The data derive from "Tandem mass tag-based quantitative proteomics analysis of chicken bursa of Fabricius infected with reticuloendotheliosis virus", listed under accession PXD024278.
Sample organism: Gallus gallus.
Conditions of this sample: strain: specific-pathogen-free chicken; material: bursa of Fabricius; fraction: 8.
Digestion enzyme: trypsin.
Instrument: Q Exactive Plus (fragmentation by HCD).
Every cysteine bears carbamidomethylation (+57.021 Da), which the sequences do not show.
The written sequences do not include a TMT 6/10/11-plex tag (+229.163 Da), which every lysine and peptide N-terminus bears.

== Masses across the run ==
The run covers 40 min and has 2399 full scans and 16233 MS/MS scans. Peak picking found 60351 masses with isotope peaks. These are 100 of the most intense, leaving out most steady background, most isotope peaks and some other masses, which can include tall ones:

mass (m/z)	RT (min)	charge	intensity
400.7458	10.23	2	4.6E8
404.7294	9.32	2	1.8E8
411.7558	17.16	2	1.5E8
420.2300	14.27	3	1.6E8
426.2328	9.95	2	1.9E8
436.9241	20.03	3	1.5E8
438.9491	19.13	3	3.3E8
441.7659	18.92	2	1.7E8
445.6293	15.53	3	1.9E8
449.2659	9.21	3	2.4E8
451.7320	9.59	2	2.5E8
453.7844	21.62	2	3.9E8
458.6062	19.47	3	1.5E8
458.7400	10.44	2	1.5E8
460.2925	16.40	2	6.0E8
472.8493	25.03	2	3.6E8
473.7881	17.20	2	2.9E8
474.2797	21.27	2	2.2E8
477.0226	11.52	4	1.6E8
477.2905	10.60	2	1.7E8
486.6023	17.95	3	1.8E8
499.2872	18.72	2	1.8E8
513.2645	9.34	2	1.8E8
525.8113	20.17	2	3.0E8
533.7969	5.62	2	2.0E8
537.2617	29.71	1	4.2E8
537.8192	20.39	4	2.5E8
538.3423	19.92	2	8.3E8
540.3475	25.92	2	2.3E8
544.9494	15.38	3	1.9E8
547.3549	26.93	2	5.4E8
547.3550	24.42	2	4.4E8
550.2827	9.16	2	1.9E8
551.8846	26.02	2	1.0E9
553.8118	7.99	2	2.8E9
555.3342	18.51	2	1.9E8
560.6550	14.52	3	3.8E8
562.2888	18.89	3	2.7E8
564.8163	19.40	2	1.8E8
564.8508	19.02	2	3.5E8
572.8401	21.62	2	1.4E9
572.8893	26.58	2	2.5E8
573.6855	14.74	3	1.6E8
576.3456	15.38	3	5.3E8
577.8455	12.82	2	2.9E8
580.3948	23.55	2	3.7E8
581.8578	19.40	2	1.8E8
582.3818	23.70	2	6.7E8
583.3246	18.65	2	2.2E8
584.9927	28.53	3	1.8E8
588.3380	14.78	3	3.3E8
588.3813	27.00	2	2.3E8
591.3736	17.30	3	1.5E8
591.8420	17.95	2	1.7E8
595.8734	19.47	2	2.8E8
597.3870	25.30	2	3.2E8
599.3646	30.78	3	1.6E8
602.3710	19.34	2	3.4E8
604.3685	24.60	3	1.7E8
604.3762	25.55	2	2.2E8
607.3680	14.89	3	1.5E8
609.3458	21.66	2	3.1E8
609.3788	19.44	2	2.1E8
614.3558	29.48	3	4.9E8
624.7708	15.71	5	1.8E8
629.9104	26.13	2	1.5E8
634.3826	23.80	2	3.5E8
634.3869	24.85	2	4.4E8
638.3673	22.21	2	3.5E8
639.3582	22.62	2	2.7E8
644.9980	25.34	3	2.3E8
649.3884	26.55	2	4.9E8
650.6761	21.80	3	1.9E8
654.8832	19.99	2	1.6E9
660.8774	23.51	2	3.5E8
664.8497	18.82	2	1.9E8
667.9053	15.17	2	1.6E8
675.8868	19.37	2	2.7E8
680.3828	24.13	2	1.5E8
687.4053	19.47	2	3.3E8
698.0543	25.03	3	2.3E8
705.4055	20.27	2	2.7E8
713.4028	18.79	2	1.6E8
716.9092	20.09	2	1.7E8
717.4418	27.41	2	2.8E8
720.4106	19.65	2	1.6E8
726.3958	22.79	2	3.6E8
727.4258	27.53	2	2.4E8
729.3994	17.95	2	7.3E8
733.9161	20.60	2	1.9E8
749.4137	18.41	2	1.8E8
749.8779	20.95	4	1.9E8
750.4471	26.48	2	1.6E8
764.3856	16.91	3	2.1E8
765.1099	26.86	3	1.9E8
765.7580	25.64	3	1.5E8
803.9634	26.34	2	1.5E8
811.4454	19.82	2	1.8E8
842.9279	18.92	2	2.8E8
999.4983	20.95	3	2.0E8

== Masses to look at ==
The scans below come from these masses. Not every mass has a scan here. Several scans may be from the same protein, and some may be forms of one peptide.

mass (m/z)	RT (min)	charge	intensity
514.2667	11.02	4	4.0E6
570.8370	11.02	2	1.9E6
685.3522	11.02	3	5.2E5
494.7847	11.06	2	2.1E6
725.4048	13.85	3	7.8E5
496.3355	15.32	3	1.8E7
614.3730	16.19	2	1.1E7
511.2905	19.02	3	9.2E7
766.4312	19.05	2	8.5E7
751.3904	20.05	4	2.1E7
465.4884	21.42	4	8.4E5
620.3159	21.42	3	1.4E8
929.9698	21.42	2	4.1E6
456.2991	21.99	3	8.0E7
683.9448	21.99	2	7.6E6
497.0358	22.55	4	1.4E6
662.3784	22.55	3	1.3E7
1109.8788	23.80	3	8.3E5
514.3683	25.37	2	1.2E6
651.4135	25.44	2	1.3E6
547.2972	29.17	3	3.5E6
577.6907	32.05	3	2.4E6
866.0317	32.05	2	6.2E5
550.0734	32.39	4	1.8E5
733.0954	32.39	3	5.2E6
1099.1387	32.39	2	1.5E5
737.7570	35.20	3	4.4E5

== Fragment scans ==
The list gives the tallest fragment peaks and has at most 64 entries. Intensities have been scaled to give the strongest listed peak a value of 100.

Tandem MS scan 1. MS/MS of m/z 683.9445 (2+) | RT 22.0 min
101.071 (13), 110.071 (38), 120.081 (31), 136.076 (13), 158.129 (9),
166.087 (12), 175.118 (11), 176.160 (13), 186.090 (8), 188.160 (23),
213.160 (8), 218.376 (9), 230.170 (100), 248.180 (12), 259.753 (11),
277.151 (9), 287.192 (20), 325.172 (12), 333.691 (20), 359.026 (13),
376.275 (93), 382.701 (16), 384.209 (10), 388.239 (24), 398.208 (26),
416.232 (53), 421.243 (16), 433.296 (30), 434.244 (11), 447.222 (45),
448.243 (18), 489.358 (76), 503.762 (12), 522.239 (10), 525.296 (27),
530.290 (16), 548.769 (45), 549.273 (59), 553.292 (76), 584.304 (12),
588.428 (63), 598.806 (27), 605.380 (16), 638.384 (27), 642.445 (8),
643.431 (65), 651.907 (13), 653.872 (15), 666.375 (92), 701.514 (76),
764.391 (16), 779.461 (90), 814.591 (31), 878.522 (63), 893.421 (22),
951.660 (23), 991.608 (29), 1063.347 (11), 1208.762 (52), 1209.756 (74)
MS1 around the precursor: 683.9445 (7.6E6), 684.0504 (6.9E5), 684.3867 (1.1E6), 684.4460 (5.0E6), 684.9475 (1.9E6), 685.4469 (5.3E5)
Fragment assignments: Imm-H at 110.071, internal LV at 213.160, cleaved tag at 230.170, b1 at 287.192, b4 2+ at 333.691, y1 at 376.275, a2 at 388.239, b2 at 416.232, y2 at 489.358, a3 at 525.296, b3 at 553.292, y3 at 588.428, a4 at 638.384, b4 at 666.375, y4 at 701.514, b5 at 779.461, y5 at 814.591, b6 at 878.522, y6 at 951.660, b7 at 991.608
Interpretation: GEHLLVLK, very high

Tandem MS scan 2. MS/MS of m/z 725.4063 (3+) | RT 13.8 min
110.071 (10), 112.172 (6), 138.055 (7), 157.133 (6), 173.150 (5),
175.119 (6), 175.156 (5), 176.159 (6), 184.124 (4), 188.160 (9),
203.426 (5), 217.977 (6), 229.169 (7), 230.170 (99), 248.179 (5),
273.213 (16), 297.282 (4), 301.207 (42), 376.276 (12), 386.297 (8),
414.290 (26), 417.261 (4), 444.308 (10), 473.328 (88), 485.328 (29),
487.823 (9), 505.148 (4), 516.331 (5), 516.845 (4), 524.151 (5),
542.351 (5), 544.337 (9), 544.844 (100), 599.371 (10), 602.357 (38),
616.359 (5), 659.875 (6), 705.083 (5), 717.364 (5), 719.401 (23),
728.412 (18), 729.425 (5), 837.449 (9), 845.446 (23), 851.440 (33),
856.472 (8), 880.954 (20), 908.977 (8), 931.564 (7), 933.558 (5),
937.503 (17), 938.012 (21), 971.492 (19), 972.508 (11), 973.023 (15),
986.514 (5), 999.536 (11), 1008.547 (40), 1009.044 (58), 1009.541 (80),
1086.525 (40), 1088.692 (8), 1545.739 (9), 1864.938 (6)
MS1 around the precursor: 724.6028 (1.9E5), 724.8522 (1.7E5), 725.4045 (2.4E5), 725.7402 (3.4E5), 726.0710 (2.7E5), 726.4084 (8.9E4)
Fragment assignments: cleaved tag at 230.170, a1 at 273.213, b1 at 301.207, y1 at 376.276, a2 at 386.297, b2 at 414.290, y4 2+ at 444.308, y2 at 473.328, b3 at 485.328, y5 2+ at 487.823, y6 2+ at 516.331, b4 at 542.351, y7 2+ at 544.844, b5 at 599.371, y8 2+ at 602.357, y9 2+ at 659.875, precursor-H2O 3+ at 719.401, b6 at 728.412, y13 2+ at 845.446, b14 2+ at 851.440, b7 at 856.472, y14 2+ at 880.954, y15 2+ at 937.503, y15 2+ isotope at 938.012, b8 at 971.492, b9 at 1086.525
Interpretation: ALAGGEQDDGGSGKPK, very high

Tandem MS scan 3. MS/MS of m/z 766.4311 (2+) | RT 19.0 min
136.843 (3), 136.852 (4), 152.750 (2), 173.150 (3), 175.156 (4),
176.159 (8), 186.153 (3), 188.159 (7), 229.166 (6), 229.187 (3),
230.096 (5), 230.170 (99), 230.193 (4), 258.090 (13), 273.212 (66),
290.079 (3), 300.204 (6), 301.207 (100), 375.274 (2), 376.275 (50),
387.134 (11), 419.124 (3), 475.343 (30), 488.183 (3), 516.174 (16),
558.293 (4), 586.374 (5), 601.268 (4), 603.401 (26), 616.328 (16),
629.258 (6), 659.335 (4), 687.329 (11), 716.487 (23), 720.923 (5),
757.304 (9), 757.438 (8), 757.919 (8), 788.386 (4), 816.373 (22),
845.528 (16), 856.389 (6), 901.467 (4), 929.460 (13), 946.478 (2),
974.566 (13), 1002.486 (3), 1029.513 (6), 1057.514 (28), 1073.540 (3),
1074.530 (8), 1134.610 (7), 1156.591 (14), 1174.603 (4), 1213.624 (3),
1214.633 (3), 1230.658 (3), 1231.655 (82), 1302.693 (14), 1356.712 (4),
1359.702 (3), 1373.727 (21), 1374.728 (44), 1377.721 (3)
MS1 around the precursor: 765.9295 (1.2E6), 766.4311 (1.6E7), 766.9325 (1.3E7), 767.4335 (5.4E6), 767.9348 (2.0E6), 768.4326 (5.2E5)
Fragment assignments: internal PC-CO at 230.096, cleaved tag at 230.170, internal PC at 258.090, a1 at 273.212, internal CE at 290.079, b1 at 301.207, y1 at 376.275, internal PCE at 387.134, internal CEE at 419.124, y2 at 475.343, internal PCEE at 516.174, b3 at 558.293, y3-NH3 at 586.374, y3 at 603.401, y8 2+ at 616.328, internal PCEEL at 629.258, a4 at 659.335, b4 at 687.329, y4 at 716.487, precursor-NH3 2+ at 757.919, b5 at 816.373, y5 at 845.528, a6 at 901.467, b6 at 929.460, y6 at 974.566, b7 at 1057.514, y7 at 1134.610, b8 at 1156.591, y8-NH3 at 1214.633, y8 at 1231.655
Interpretation: APCEELQVK, very high

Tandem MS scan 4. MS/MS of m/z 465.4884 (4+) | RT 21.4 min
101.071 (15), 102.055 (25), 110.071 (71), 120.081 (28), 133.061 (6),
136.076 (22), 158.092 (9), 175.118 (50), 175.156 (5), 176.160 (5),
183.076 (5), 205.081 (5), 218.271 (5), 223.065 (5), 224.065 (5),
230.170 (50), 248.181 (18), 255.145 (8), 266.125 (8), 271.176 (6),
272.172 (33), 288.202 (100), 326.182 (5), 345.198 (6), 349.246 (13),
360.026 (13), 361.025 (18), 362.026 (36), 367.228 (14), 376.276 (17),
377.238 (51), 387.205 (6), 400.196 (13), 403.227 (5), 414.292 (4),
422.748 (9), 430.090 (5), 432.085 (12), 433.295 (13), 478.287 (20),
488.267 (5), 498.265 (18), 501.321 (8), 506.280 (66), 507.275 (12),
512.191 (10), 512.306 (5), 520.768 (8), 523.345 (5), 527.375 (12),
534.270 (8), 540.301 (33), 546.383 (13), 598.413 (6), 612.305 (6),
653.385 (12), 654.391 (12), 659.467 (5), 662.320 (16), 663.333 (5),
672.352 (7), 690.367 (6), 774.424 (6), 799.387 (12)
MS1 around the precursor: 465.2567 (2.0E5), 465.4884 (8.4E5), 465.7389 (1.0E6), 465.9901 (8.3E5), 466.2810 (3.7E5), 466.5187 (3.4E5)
Fragment assignments: Imm-Q at 101.071, Imm-E at 102.055, Imm-H at 110.071, Imm-F at 120.081, y1-NH3 at 158.092, y1 at 175.118, cleaved tag at 230.170, internal HQ at 266.125, y2-NH3 at 271.176, y2 at 288.202, a1 at 349.246, b1 at 377.238, y6 2+ at 400.196, y3 at 403.227, a2 at 478.287, b2-H2O at 488.267, b2 at 506.280, internal HQMD at 512.191, y9 2+ at 520.768, y4 at 534.270, b10 2+ at 663.333, b4-H2O at 672.352, b4 at 690.367, y6 at 799.387
Interpretation: FEPSEAGLHQMDIR, very high

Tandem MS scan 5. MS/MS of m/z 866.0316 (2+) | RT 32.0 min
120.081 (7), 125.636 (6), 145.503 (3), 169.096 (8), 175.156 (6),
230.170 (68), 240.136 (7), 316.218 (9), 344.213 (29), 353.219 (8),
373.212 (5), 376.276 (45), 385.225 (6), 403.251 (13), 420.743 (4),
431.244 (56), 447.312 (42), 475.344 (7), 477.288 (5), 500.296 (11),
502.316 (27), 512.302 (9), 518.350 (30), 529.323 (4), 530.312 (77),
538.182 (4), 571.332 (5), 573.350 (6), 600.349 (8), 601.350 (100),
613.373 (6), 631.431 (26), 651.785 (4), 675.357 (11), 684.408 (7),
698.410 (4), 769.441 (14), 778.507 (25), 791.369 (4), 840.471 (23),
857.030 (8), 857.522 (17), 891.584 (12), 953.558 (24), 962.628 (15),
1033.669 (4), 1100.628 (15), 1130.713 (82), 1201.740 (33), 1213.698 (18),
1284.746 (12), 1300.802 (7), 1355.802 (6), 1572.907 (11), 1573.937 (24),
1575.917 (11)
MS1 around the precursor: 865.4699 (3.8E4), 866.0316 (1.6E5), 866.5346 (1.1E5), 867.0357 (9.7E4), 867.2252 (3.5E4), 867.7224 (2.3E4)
Fragment assignments: Imm-F at 120.081, internal AP at 169.096, cleaved tag at 230.170, internal APA at 240.136, a1 at 316.218, b1 at 344.213, internal PAAL at 353.219, y1 at 376.276, a2 at 403.251, b2 at 431.244, y2 at 447.312, a3 at 502.316, b3-H2O at 512.302, y3 at 518.350, b3 at 530.312, b4 at 601.350, internal PAALFL at 613.373, y4 at 631.431, b5 at 698.410, b6 at 769.441, y5 at 778.507, b7 at 840.471, precursor-H2O 2+ at 857.030, precursor-NH3 2+ at 857.522, y6 at 891.584, b8 at 953.558, y7 at 962.628, y8 at 1033.669, b9 at 1100.628, y9 at 1130.713, y10 at 1201.740, b10 at 1213.698, b11 at 1284.746, y11 at 1300.802, b12 at 1355.802
Interpretation: NSVAPAALFLAAK, very high

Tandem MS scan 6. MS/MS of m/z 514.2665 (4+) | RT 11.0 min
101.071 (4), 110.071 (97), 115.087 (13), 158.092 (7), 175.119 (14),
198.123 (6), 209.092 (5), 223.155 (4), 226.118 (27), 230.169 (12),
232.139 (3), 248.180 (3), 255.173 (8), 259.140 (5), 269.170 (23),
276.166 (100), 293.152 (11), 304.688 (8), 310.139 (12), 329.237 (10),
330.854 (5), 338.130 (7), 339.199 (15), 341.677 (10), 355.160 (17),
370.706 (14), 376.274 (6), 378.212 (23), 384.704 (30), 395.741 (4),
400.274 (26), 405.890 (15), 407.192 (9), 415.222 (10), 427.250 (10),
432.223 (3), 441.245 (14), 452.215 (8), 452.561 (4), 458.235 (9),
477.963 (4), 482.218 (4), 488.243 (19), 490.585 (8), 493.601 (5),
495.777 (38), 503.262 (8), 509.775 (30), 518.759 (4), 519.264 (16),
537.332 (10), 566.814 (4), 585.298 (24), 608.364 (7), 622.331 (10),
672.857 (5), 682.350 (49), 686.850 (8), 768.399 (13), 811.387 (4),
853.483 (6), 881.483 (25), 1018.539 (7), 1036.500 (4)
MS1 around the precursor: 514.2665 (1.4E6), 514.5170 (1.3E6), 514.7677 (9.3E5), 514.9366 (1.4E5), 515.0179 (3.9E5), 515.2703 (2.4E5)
Fragment assignments: Imm-Q at 101.071, Imm-H at 110.071, y1-NH3 at 158.092, y1 at 175.119, internal PQ-CO at 198.123, internal PQ at 226.118, cleaved tag at 230.169, y2-NH3 at 259.140, b3 2+ at 269.170, y2 at 276.166, y5 2+ at 293.152, b4 2+ at 304.688, internal PPD at 310.139, b1 at 329.237, y6 2+ at 341.677, internal PQE at 355.160, b5 2+ at 384.704, b2 at 400.274, internal PPPD at 407.192, b9 3+ at 415.222, b6 2+ at 441.245, internal PQEP at 452.215, b10 3+ at 458.235, internal HACL at 482.218, y4 at 488.243, b11 3+ at 490.585, b7 2+ at 509.775, y9 2+ at 518.759, b3 at 537.332, y5 at 585.298, b4 at 608.364, b9 2+ at 622.331, y6 at 682.350, b10 2+ at 686.850, b5 at 768.399, y7 at 811.387, a6 at 853.483, b6 at 881.483, b7 at 1018.539, y9 at 1036.500
Interpretation: VAHACLHPQEPPPDTR, very high

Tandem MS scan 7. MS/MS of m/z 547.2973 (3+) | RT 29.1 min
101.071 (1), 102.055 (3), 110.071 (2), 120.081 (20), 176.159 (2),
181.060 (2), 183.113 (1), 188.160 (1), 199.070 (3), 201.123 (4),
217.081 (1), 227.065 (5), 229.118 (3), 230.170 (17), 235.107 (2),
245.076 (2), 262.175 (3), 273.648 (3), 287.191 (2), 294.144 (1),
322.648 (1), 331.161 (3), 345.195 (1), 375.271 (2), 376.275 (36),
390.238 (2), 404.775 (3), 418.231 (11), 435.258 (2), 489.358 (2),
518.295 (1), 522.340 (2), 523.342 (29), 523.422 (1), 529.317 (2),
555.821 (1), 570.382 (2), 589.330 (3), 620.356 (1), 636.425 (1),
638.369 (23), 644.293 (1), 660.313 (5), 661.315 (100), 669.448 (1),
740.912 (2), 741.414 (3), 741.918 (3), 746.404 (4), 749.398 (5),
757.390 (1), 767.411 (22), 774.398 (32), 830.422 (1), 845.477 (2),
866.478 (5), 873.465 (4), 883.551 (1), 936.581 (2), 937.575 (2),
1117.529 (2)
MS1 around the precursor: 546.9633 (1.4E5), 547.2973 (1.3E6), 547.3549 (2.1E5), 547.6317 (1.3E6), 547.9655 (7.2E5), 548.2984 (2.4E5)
Fragment assignments: Imm-Q at 101.071, Imm-E at 102.055, Imm-F at 120.081, internal DL-CO at 201.123, internal ED-CO at 217.081, internal ED-H2O at 227.065, internal DL at 229.118, cleaved tag at 230.170, internal ED at 245.076, y2 2+ at 262.175, b1 at 287.191, y1 at 376.275, a2 at 390.238, b2 at 418.231, a3 at 518.295, y2 at 523.342, y3-H2O at 620.356, y3 at 638.369, b4-NH3 at 644.293, b4 at 661.315, a5 at 746.404, y4-H2O at 749.398, y4 at 767.411, b5 at 774.398, a6 at 845.477, y5 at 866.478, b6 at 873.465, b8 at 1117.529
Interpretation: GMQDLVEDFK, very high

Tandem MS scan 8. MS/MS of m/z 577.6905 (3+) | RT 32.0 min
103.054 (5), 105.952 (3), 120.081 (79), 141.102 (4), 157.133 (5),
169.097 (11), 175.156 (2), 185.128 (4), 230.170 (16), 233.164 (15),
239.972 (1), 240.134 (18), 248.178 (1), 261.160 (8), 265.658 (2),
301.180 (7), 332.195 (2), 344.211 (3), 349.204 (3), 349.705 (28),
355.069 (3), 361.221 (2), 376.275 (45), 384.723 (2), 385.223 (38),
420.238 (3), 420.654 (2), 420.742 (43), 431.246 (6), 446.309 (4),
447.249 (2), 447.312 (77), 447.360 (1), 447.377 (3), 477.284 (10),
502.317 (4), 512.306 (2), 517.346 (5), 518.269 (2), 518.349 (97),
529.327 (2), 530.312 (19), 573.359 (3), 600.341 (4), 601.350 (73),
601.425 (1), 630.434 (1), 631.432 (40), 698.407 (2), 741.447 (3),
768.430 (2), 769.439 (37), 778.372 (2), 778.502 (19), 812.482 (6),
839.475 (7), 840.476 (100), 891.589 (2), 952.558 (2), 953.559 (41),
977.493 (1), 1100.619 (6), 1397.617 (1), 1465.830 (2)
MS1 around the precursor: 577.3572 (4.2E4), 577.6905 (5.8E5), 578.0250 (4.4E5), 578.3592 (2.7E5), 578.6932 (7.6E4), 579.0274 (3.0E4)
The same neutral mass as scan 5, at another charge and at about the same time. The peaks in common include scan 5's b8, b9, y1, y2, y3, y4, y5 and y6.
Fragment assignments: Imm-F at 120.081, internal AP-CO at 141.102, internal AL-CO at 157.133, internal AP at 169.097, internal AL at 185.128, cleaved tag at 230.170, internal LF-CO at 233.164, internal APA at 240.134, internal LF at 261.160, internal ALF at 332.195, b1 at 344.211, y1 at 376.275, b2 at 431.246, y2 at 447.312, a3 at 502.317, b3-H2O at 512.306, y3 at 518.349, b3 at 530.312, a4 at 573.359, b4 at 601.350, y4 at 631.432, b5 at 698.407, a6 at 741.447, b6 at 769.439, y5 at 778.502, a7 at 812.482, b7 at 840.476, y6 at 891.589, b8 at 953.559, b9 at 1100.619
Interpretation: NSVAPAALFLAAK, very high

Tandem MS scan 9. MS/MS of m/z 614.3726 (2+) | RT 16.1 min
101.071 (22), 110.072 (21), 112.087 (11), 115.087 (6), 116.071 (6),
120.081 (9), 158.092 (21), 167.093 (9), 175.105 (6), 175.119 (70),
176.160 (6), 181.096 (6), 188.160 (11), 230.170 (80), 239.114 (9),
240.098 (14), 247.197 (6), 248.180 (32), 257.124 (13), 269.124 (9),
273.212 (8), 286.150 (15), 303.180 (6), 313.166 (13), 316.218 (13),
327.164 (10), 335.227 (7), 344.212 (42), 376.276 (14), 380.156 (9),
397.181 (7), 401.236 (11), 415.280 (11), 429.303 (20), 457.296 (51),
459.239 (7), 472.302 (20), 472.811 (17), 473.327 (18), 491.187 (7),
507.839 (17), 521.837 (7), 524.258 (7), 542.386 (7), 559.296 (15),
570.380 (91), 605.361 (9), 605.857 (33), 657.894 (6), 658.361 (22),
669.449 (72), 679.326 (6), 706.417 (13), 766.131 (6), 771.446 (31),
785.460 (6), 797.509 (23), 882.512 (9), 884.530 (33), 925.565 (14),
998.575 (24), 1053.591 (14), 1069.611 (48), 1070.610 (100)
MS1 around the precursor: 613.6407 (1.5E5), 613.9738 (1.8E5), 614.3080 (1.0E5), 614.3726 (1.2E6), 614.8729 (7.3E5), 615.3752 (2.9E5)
Fragment assignments: Imm-Q at 101.071, Imm-R-NH3 at 112.087, y1-NH3 at 158.092, y1 at 175.119, cleaved tag at 230.170, internal QQ at 257.124, y2-NH3 at 286.150, y2 at 303.180, a1 at 316.218, b1 at 344.212, a2 at 429.303, b2 at 457.296, a3 at 542.386, y4 at 559.296, b3 at 570.380, precursor-H2O 2+ at 605.361, precursor-NH3 2+ at 605.857, y5 at 658.361, b4 at 669.449, y6 at 771.446, b5 at 797.509, y7 at 884.530, b6 at 925.565
Interpretation: NLLVQQQR, very high

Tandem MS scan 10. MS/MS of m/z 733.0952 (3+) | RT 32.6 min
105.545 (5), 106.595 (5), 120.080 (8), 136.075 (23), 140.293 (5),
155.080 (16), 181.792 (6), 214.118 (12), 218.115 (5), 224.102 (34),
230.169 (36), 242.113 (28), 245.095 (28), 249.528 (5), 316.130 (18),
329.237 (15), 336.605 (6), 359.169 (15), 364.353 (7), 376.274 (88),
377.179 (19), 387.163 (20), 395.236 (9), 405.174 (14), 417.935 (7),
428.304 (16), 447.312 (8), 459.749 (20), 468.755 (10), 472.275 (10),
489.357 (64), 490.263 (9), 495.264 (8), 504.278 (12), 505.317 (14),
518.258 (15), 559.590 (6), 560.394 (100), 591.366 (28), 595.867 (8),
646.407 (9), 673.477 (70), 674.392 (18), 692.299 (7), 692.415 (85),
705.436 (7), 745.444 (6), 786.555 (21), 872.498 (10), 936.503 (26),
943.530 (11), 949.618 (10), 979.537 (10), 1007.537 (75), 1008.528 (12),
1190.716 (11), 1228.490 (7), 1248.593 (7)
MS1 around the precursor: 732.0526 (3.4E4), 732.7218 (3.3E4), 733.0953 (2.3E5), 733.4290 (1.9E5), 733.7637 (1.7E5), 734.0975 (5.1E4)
Fragment assignments: Imm-Y at 136.075, internal PG at 155.080, internal PGS-H2O at 224.102, cleaved tag at 230.169, internal PGS at 242.113, internal PM[Oxidation] at 245.095, internal PM[Oxidation]A at 316.130, b1 at 329.237, y1 at 376.274, internal PGSY at 405.174, b2 at 428.304, y2 at 489.357, internal PGSYL at 518.258, y3 at 560.394, b3 at 591.366, y9 2+ at 595.867, y4 at 673.477, b4 at 692.415, y5 at 786.555, b6-CH4SO at 872.498, b6 at 936.503, y6 at 949.618, a7 at 979.537, b7 at 1007.537
Interpretation: VVYTPM[Oxidation]APGSYLIAIK, very high

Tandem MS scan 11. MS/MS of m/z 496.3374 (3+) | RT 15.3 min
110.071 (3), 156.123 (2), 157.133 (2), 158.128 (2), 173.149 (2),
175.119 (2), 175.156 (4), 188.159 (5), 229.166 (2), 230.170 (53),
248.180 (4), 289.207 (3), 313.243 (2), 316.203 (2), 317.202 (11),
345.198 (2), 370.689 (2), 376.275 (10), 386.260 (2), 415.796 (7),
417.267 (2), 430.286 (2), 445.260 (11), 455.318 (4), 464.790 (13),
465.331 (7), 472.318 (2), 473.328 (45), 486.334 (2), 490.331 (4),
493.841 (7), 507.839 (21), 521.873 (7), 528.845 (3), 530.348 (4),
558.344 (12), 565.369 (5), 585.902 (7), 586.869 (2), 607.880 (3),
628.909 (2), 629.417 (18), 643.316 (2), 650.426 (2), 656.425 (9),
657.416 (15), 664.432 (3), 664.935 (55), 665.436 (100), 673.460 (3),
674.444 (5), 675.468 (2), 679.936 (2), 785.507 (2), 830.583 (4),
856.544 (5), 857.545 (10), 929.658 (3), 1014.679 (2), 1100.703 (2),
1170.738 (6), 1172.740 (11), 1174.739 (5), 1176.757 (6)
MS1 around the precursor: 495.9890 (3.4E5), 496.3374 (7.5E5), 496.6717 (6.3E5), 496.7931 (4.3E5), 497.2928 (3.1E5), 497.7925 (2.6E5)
Fragment assignments: cleaved tag at 230.170, a1 at 289.207, b1 at 317.202, y1 at 376.275, y3 2+ at 415.796, a2 at 417.267, b2 at 445.260, y2-H2O at 455.318, y4 2+ at 465.331, y2 at 473.328, precursor-H2O 3+ at 490.331, b5 2+ at 507.839, y5 2+ at 521.873, a3 at 530.348, b3 at 558.344, y6 2+ at 585.902, a4 at 629.417, b4 at 657.416, y3 at 830.583, y4 at 929.658, b5 at 1014.679
Interpretation: SQLVKPK, very high

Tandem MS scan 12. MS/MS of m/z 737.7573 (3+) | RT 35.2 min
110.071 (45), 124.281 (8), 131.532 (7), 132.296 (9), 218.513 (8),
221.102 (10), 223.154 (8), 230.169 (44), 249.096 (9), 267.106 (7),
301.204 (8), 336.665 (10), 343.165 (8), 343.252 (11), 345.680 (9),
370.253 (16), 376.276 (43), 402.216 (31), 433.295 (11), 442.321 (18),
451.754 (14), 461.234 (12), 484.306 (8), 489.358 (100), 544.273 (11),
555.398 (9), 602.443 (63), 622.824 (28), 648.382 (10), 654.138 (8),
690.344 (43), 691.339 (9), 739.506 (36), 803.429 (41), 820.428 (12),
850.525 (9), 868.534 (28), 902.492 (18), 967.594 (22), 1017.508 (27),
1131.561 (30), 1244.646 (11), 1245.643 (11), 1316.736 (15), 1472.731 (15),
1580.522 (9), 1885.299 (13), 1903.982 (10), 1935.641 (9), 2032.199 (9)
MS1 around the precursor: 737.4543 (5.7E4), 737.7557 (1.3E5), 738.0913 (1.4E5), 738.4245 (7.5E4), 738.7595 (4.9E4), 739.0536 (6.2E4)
Fragment assignments: Imm-H at 110.071, cleaved tag at 230.169, internal EH-H2O at 249.096, internal EH at 267.106, b1 at 301.204, y4 2+ at 370.253, y1 at 376.276, b2 at 461.234, y6 2+ at 484.306, y2 at 489.358, b3-H2O at 544.273, y3 at 602.443, b4 at 690.344, y4 at 739.506, b5 at 803.429, y5-H2O at 850.525, y5 at 868.534, b6 at 902.492, b7 at 1017.508, b8 at 1131.561, b9 at 1244.646, b9 isotope at 1245.643
Interpretation: ACTQLVDNLVEHILK, very high

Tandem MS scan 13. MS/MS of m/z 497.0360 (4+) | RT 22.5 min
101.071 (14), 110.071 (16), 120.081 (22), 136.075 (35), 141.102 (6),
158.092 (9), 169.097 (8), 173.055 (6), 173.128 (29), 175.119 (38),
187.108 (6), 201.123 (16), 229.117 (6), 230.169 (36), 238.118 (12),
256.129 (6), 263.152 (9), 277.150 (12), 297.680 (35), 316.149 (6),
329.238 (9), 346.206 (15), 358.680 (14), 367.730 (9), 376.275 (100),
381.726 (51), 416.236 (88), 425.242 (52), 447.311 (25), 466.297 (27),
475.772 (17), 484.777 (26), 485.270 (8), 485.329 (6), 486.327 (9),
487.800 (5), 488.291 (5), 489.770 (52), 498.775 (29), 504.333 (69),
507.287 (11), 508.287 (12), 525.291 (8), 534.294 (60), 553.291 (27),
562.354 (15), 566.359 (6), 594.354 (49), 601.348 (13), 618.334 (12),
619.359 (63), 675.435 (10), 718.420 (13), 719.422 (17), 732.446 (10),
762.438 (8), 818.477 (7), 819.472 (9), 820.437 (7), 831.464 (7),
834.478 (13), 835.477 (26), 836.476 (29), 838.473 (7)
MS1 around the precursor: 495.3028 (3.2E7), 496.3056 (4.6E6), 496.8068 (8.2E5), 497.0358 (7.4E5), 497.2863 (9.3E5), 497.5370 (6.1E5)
Fragment assignments: Imm-Q at 101.071, Imm-H at 110.071, Imm-F at 120.081, internal PA-CO at 141.102, internal PA at 169.097, internal N[Deamidated]G at 173.055, internal SL-CO at 173.128, internal VS at 187.108, internal SL at 201.123, internal LN[Deamidated] at 229.117, cleaved tag at 230.169, internal PAS-H2O at 238.118, internal PAS at 256.129, b3 2+ at 297.680, internal SLN[Deamidated] at 316.149, b1 at 329.238, b4 2+ at 346.206, y1 at 376.275, b5 2+ at 381.726, b6-H2O 2+ at 416.236, b6 2+ at 425.242, y2 at 447.311, b2 at 466.297, b7-H2O 2+ at 489.770, b7 2+ at 498.775, y3 at 504.333, b8-H2O 2+ at 525.291, b8 2+ at 534.294, a3 at 566.359, b3 at 594.354, y4-H2O at 601.348, b10-H2O 2+ at 618.334, y4 at 619.359, y5 at 732.446, b5 at 762.438, y6 at 819.472, y14-NH3 2+ at 820.437, b6-H2O at 831.464
Interpretation: VHQPASFAVSLN[Deamidated]GAK, very high

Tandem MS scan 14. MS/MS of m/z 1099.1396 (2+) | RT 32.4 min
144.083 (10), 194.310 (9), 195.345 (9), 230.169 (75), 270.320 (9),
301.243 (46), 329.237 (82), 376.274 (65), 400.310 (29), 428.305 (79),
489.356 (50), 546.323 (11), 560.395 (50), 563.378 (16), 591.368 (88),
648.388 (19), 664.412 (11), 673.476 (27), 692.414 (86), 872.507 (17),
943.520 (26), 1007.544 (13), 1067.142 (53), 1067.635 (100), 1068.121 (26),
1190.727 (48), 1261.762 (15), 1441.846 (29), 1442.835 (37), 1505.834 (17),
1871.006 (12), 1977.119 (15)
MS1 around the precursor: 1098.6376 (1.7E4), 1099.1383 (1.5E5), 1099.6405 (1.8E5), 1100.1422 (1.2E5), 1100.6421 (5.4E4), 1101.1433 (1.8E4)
The same neutral mass as scan 10, in a different charge state and at about the same time. The peaks in common include scan 10's b2, b3, b4, b7, y1, y2, y3 and y4.
Fragment assignments: cleaved tag at 230.169, a1 at 301.243, b1 at 329.237, y1 at 376.274, a2 at 400.310, b2 at 428.305, y2 at 489.356, y3 at 560.395, a3 at 563.378, b3 at 591.368, y4 at 673.476, b4 at 692.414, b6-CH4SO at 872.507, b7 at 1007.544, y9 at 1190.727, y10 at 1261.762, y12-CH4SO at 1441.846, y12 at 1505.834
Interpretation: VVYTPM[Oxidation]APGSYLIAIK, very high

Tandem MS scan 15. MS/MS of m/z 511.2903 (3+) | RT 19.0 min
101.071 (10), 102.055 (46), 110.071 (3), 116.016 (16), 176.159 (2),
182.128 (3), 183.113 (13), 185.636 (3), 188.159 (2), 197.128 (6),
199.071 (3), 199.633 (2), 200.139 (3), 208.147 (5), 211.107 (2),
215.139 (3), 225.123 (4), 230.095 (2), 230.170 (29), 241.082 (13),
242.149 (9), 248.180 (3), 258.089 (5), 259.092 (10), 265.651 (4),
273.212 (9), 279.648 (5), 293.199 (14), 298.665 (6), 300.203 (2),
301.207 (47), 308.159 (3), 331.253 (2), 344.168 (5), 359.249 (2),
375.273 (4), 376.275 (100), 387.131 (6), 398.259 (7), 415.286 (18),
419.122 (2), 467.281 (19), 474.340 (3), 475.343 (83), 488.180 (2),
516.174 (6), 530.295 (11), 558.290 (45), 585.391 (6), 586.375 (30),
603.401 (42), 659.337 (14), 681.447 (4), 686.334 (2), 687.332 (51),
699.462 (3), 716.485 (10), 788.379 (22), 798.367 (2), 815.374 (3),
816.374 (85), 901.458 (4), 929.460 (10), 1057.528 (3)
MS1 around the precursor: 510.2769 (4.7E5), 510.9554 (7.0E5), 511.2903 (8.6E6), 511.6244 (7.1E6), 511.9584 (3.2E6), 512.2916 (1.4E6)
Same neutral mass as scan 3, at another charge and at about the same time. Recurring here: that scan's b3, b4, b5, b6, y1, y2, y3 and y4.
Fragment assignments: Imm-Q at 101.071, Imm-E at 102.055, internal PC-CO at 230.095, cleaved tag at 230.170, internal EE-H2O at 241.082, internal LQ at 242.149, internal PC at 258.089, internal EE at 259.092, a1 at 273.212, b1 at 301.207, y1-NH3 at 359.249, y1 at 376.275, internal PCE at 387.131, b2 at 398.259, internal CEE at 419.122, y2 at 475.343, internal PCEE at 516.174, a3 at 530.295, b3 at 558.290, y3-H2O at 585.391, y3-NH3 at 586.375, y3 at 603.401, a4 at 659.337, b4 at 687.332, y4-NH3 at 699.462, y4 at 716.485, a5 at 788.379, b5-H2O at 798.367, b5 at 816.374, a6 at 901.458, b6 at 929.460
Interpretation: APCEELQVK, very high

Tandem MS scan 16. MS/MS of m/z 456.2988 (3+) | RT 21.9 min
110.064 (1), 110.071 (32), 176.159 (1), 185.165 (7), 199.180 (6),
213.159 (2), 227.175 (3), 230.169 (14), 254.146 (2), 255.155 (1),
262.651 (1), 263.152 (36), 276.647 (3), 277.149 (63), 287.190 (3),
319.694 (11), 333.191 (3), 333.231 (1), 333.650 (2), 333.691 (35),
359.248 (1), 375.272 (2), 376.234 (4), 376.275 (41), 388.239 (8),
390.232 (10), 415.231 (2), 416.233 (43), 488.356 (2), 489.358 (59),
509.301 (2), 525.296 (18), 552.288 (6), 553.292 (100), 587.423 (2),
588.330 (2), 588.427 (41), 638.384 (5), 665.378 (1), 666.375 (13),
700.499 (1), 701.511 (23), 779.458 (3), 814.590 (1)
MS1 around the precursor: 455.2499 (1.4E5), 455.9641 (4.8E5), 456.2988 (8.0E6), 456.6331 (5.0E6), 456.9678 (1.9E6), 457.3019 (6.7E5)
Same neutral mass as scan 1, in a different charge state and at about the same time. Recurring here: that scan's b4, b4 2+, b5, y1, y2, y3, y4 and y5.
Fragment assignments: Imm-H at 110.071, internal LV-CO at 185.165, internal LL-CO at 199.180, internal LV at 213.159, internal LL at 227.175, cleaved tag at 230.169, b3 2+ at 277.149, b1 at 287.190, b4 2+ at 333.691, y1-NH3 at 359.248, y1 at 376.275, a2 at 388.239, b5 2+ at 390.232, b2 at 416.233, y2 at 489.358, a3 at 525.296, b3 at 553.292, y3 at 588.427, a4 at 638.384, b4 at 666.375, y4 at 701.511, b5 at 779.458, y5 at 814.590
Interpretation: GEHLLVLK, very high

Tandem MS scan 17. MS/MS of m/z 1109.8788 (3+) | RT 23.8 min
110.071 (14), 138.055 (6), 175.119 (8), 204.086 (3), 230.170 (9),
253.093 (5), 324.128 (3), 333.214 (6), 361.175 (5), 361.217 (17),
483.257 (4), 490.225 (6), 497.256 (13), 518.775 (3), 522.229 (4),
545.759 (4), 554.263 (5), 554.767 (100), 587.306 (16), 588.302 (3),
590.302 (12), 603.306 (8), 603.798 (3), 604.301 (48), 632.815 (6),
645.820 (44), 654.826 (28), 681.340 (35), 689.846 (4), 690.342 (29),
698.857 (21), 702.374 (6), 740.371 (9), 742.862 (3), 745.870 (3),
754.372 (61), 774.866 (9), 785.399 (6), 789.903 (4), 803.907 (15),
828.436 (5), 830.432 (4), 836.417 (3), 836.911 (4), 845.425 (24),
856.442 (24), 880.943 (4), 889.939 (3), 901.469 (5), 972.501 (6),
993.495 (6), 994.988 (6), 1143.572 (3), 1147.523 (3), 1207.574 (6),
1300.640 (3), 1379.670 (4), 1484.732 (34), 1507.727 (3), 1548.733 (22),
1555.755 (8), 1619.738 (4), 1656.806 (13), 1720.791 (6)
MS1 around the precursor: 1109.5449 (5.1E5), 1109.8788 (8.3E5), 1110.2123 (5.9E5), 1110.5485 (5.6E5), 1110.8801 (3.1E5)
Fragment assignments: Imm-H at 110.071, y1 at 175.119, cleaved tag at 230.170, internal HD at 253.093, internal AHD at 324.128, a1 at 333.214, b1 at 361.217, y4 at 490.225, b7 2+ at 497.256, internal PTAHD at 522.229, b8-H2O 2+ at 545.759, b8 2+ at 554.767, b3 at 587.306, y5 at 603.306, y11 2+ at 603.798, b9 2+ at 604.301, b10-H2O 2+ at 645.820, b10 2+ at 654.826, b11-H2O 2+ at 681.340, b11 2+ at 690.342, y6 at 702.374, b12-NH3 2+ at 745.870, b12 2+ at 754.372, y15 2+ at 774.866, b5 at 785.399, b13 2+ at 803.907, y7 at 830.432, b14-H2O 2+ at 845.425, b6 at 856.442, b15-H2O 2+ at 880.943, b15 2+ at 889.939, y8 at 901.469, y9 at 972.501, b7 at 993.495, y13-CH4SO at 1300.640, b11 at 1379.670, y15-CH4SO at 1484.732, b12 at 1507.727, y15 at 1548.733, y16 at 1619.738, y17-CH4SO at 1656.806, y17 at 1720.791
Interpretation: MPEPTAHDVTAQVTAPSGTSM[Oxidation]AAQVLEGER isolated at M+1, high or MPEPTAHDVTAQVTAP[Oxidation]SGTSMAAQVLEGER isolated at M+1, very low
The site of the modification is ambiguous.

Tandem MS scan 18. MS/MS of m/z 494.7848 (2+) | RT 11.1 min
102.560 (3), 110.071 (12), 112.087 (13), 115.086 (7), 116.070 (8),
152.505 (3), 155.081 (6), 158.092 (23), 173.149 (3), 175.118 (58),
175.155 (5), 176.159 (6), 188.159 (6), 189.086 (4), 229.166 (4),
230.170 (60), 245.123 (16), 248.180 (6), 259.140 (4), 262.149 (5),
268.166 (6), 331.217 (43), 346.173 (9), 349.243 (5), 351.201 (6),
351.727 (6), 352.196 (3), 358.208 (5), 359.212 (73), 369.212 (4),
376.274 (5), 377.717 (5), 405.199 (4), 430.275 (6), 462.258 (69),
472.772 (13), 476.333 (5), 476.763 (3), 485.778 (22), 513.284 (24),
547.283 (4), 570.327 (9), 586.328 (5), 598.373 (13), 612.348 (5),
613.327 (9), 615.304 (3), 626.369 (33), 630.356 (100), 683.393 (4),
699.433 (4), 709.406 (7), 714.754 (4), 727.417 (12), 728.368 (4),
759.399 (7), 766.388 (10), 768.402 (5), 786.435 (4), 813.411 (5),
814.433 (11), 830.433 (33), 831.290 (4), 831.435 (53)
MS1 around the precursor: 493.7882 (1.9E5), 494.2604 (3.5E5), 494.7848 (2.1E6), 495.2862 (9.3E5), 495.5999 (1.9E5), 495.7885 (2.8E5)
Fragment assignments: Imm-R-NH3 at 112.087, internal PG at 155.081, y1-NH3 at 158.092, y1 at 175.118, internal TS at 189.086, cleaved tag at 230.170, y2-NH3 at 245.123, y2 at 262.149, internal PGL at 268.166, a1 at 331.217, y3-NH3 at 346.173, b1 at 359.212, internal PGLT at 369.212, precursor-H2O 2+ at 485.778, b3 at 513.284, a4 at 598.373, y6-H2O at 612.348, y6-NH3 at 613.327, b4 at 626.369, y6 at 630.356, b5-H2O at 709.406, b5 at 727.417
Interpretation: EPGLTSR, low

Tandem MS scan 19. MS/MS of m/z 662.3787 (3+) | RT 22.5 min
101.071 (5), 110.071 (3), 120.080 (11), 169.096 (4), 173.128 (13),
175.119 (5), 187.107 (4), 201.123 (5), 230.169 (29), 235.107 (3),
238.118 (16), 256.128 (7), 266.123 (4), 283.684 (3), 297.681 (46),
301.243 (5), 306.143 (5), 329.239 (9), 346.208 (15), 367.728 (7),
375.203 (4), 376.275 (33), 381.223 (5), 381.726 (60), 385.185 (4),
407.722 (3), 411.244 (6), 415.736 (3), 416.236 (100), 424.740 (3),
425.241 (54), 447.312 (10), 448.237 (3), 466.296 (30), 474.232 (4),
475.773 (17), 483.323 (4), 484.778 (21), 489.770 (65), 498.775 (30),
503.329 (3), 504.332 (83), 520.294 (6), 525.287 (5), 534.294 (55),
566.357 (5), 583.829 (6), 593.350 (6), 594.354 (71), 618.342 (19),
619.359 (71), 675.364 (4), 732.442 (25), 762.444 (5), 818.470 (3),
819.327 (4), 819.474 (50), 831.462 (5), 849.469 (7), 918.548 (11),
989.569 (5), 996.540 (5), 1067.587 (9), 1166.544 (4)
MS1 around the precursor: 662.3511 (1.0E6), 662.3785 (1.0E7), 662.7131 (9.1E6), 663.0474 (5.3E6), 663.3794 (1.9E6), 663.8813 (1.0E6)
Same neutral mass as scan 13, in a different charge state and at about the same time. The peaks in common include that scan's b7 2+, b8 2+, y1, y2, y3, y4, y5 and y6.
Fragment assignments: Imm-Q at 101.071, Imm-H at 110.071, Imm-F at 120.080, internal PA at 169.096, internal SL-CO at 173.128, internal VS at 187.107, internal SL at 201.123, cleaved tag at 230.169, internal SF at 235.107, internal PAS-H2O at 238.118, internal PAS at 256.128, internal HQ at 266.123, b3 2+ at 297.681, a1 at 301.243, internal ASF at 306.143, b1 at 329.239, b4 2+ at 346.208, y1 at 376.275, b5 2+ at 381.726, b6-H2O 2+ at 416.236, b6 2+ at 425.241, y2 at 447.312, b2 at 466.296, internal PASFA at 474.232, b7-H2O 2+ at 489.770, b7 2+ at 498.775, y3 at 504.332, b8-H2O 2+ at 525.287, b8 2+ at 534.294, a3 at 566.357, b9 2+ at 583.829, b3 at 594.354, b10-H2O 2+ at 618.342, y4 at 619.359, y5 at 732.442, b5 at 762.444, y6 at 819.474, b6-H2O at 831.462, b6 at 849.469, y7 at 918.548, b7 at 996.540, b8 at 1067.587
Interpretation: VHQPASFAVSLN[Deamidated]GAK, very high

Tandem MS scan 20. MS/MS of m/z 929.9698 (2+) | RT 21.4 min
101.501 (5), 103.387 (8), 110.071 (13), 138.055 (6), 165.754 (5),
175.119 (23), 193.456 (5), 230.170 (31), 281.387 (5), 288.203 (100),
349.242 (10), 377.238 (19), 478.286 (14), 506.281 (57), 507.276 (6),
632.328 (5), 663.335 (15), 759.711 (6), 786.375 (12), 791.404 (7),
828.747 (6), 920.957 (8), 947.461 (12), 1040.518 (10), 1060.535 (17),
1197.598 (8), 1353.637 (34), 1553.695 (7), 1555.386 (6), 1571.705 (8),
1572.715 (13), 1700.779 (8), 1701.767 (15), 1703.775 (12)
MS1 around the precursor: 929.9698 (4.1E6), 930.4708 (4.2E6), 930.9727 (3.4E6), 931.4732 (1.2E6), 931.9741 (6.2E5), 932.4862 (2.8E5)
The same neutral mass as scan 4, in a different charge state and at about the same time. Shared peaks include scan 4's b1, b2, b10 2+, y1 and y2.
Fragment assignments: Imm-H at 110.071, y1 at 175.119, cleaved tag at 230.170, y2 at 288.203, a1 at 349.242, b1 at 377.238, a2 at 478.286, b2 at 506.281, b10 2+ at 663.335, b12 2+ at 786.375, precursor-H2O 2+ at 920.957, b7 at 947.461, y9 at 1040.518, b8 at 1060.535, b9 at 1197.598, y12 at 1353.637, b12-H2O at 1553.695, b12 at 1571.705, b12 isotope at 1572.715
Interpretation: FEPSEAGLHQMDIR, very high

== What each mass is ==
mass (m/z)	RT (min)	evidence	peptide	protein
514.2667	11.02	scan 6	VAHACLHPQEPPPDTR	CCNT1
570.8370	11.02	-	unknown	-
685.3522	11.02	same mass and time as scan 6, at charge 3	VAHACLHPQEPPPDTR	CCNT1
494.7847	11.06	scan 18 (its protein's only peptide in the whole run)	EPGLTSR (uncertain)	HSPB8, if the peptide is right (rests on one peptide)
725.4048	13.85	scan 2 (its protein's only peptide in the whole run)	ALAGGEQDDGGSGKPK	C2H2-type domain-containing protein (A0A8V1A2Z5) (rests on one peptide)
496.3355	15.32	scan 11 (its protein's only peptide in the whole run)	SQLVKPK	APOOL (rests on one peptide)
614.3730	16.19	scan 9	NLLVQQQR	CCNT1
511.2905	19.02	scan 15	APCEELQVK	Filamin (Q90WF1)
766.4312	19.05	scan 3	APCEELQVK	Filamin (Q90WF1)
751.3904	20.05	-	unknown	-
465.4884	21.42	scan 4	FEPSEAGLHQMDIR	Filamin (Q90WF1)
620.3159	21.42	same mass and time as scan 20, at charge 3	FEPSEAGLHQMDIR	Filamin (Q90WF1)
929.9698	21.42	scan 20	FEPSEAGLHQMDIR	Filamin (Q90WF1)
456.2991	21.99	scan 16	GEHLLVLK	Filamin (Q90WF1)
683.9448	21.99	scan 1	GEHLLVLK	Filamin (Q90WF1)
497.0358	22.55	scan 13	VHQPASFAVSLN[Deamidated]GAK	Filamin (Q90WF1)
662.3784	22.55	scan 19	VHQPASFAVSLN[Deamidated]GAK	Filamin (Q90WF1)
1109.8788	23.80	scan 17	MPEPTAHDVTAQVTAPSGTSM[Oxidation]AAQVLEGER isolated at M+1 (site uncertain)	Filamin (Q90WF1)
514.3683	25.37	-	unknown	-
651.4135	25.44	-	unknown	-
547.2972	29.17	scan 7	GMQDLVEDFK	KRT6A of Homo sapiens (or a close relative), a contaminant
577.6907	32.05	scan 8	NSVAPAALFLAAK	CCNT1
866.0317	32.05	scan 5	NSVAPAALFLAAK	CCNT1
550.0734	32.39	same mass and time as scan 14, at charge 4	VVYTPM[Oxidation]APGSYLIAIK	Filamin (Q90WF1)
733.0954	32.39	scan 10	VVYTPM[Oxidation]APGSYLIAIK	Filamin (Q90WF1)
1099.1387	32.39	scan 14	VVYTPM[Oxidation]APGSYLIAIK	Filamin (Q90WF1)
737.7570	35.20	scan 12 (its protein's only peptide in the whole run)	ACTQLVDNLVEHILK	Nipped-B protein (A0A8V0YME5) (rests on one peptide)

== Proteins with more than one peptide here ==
- Scans 1, 3, 4, 10, 13, 14, 15, 16, 17, 19 and 20: 6 peptides of Filamin (Q90WF1). These scans cover residues 1781-1794, 2115-2144, 2296-2310, 2434-2449, 2562-2570 and 2587-2594 of its 2610 residues.
- Scans 5, 6, 8 and 9: 3 peptides of Cyclin T1 (CCNT1, A0A8V0ZR75). These scans cover residues 82-94, 108-123 and 488-495 of its 791 residues.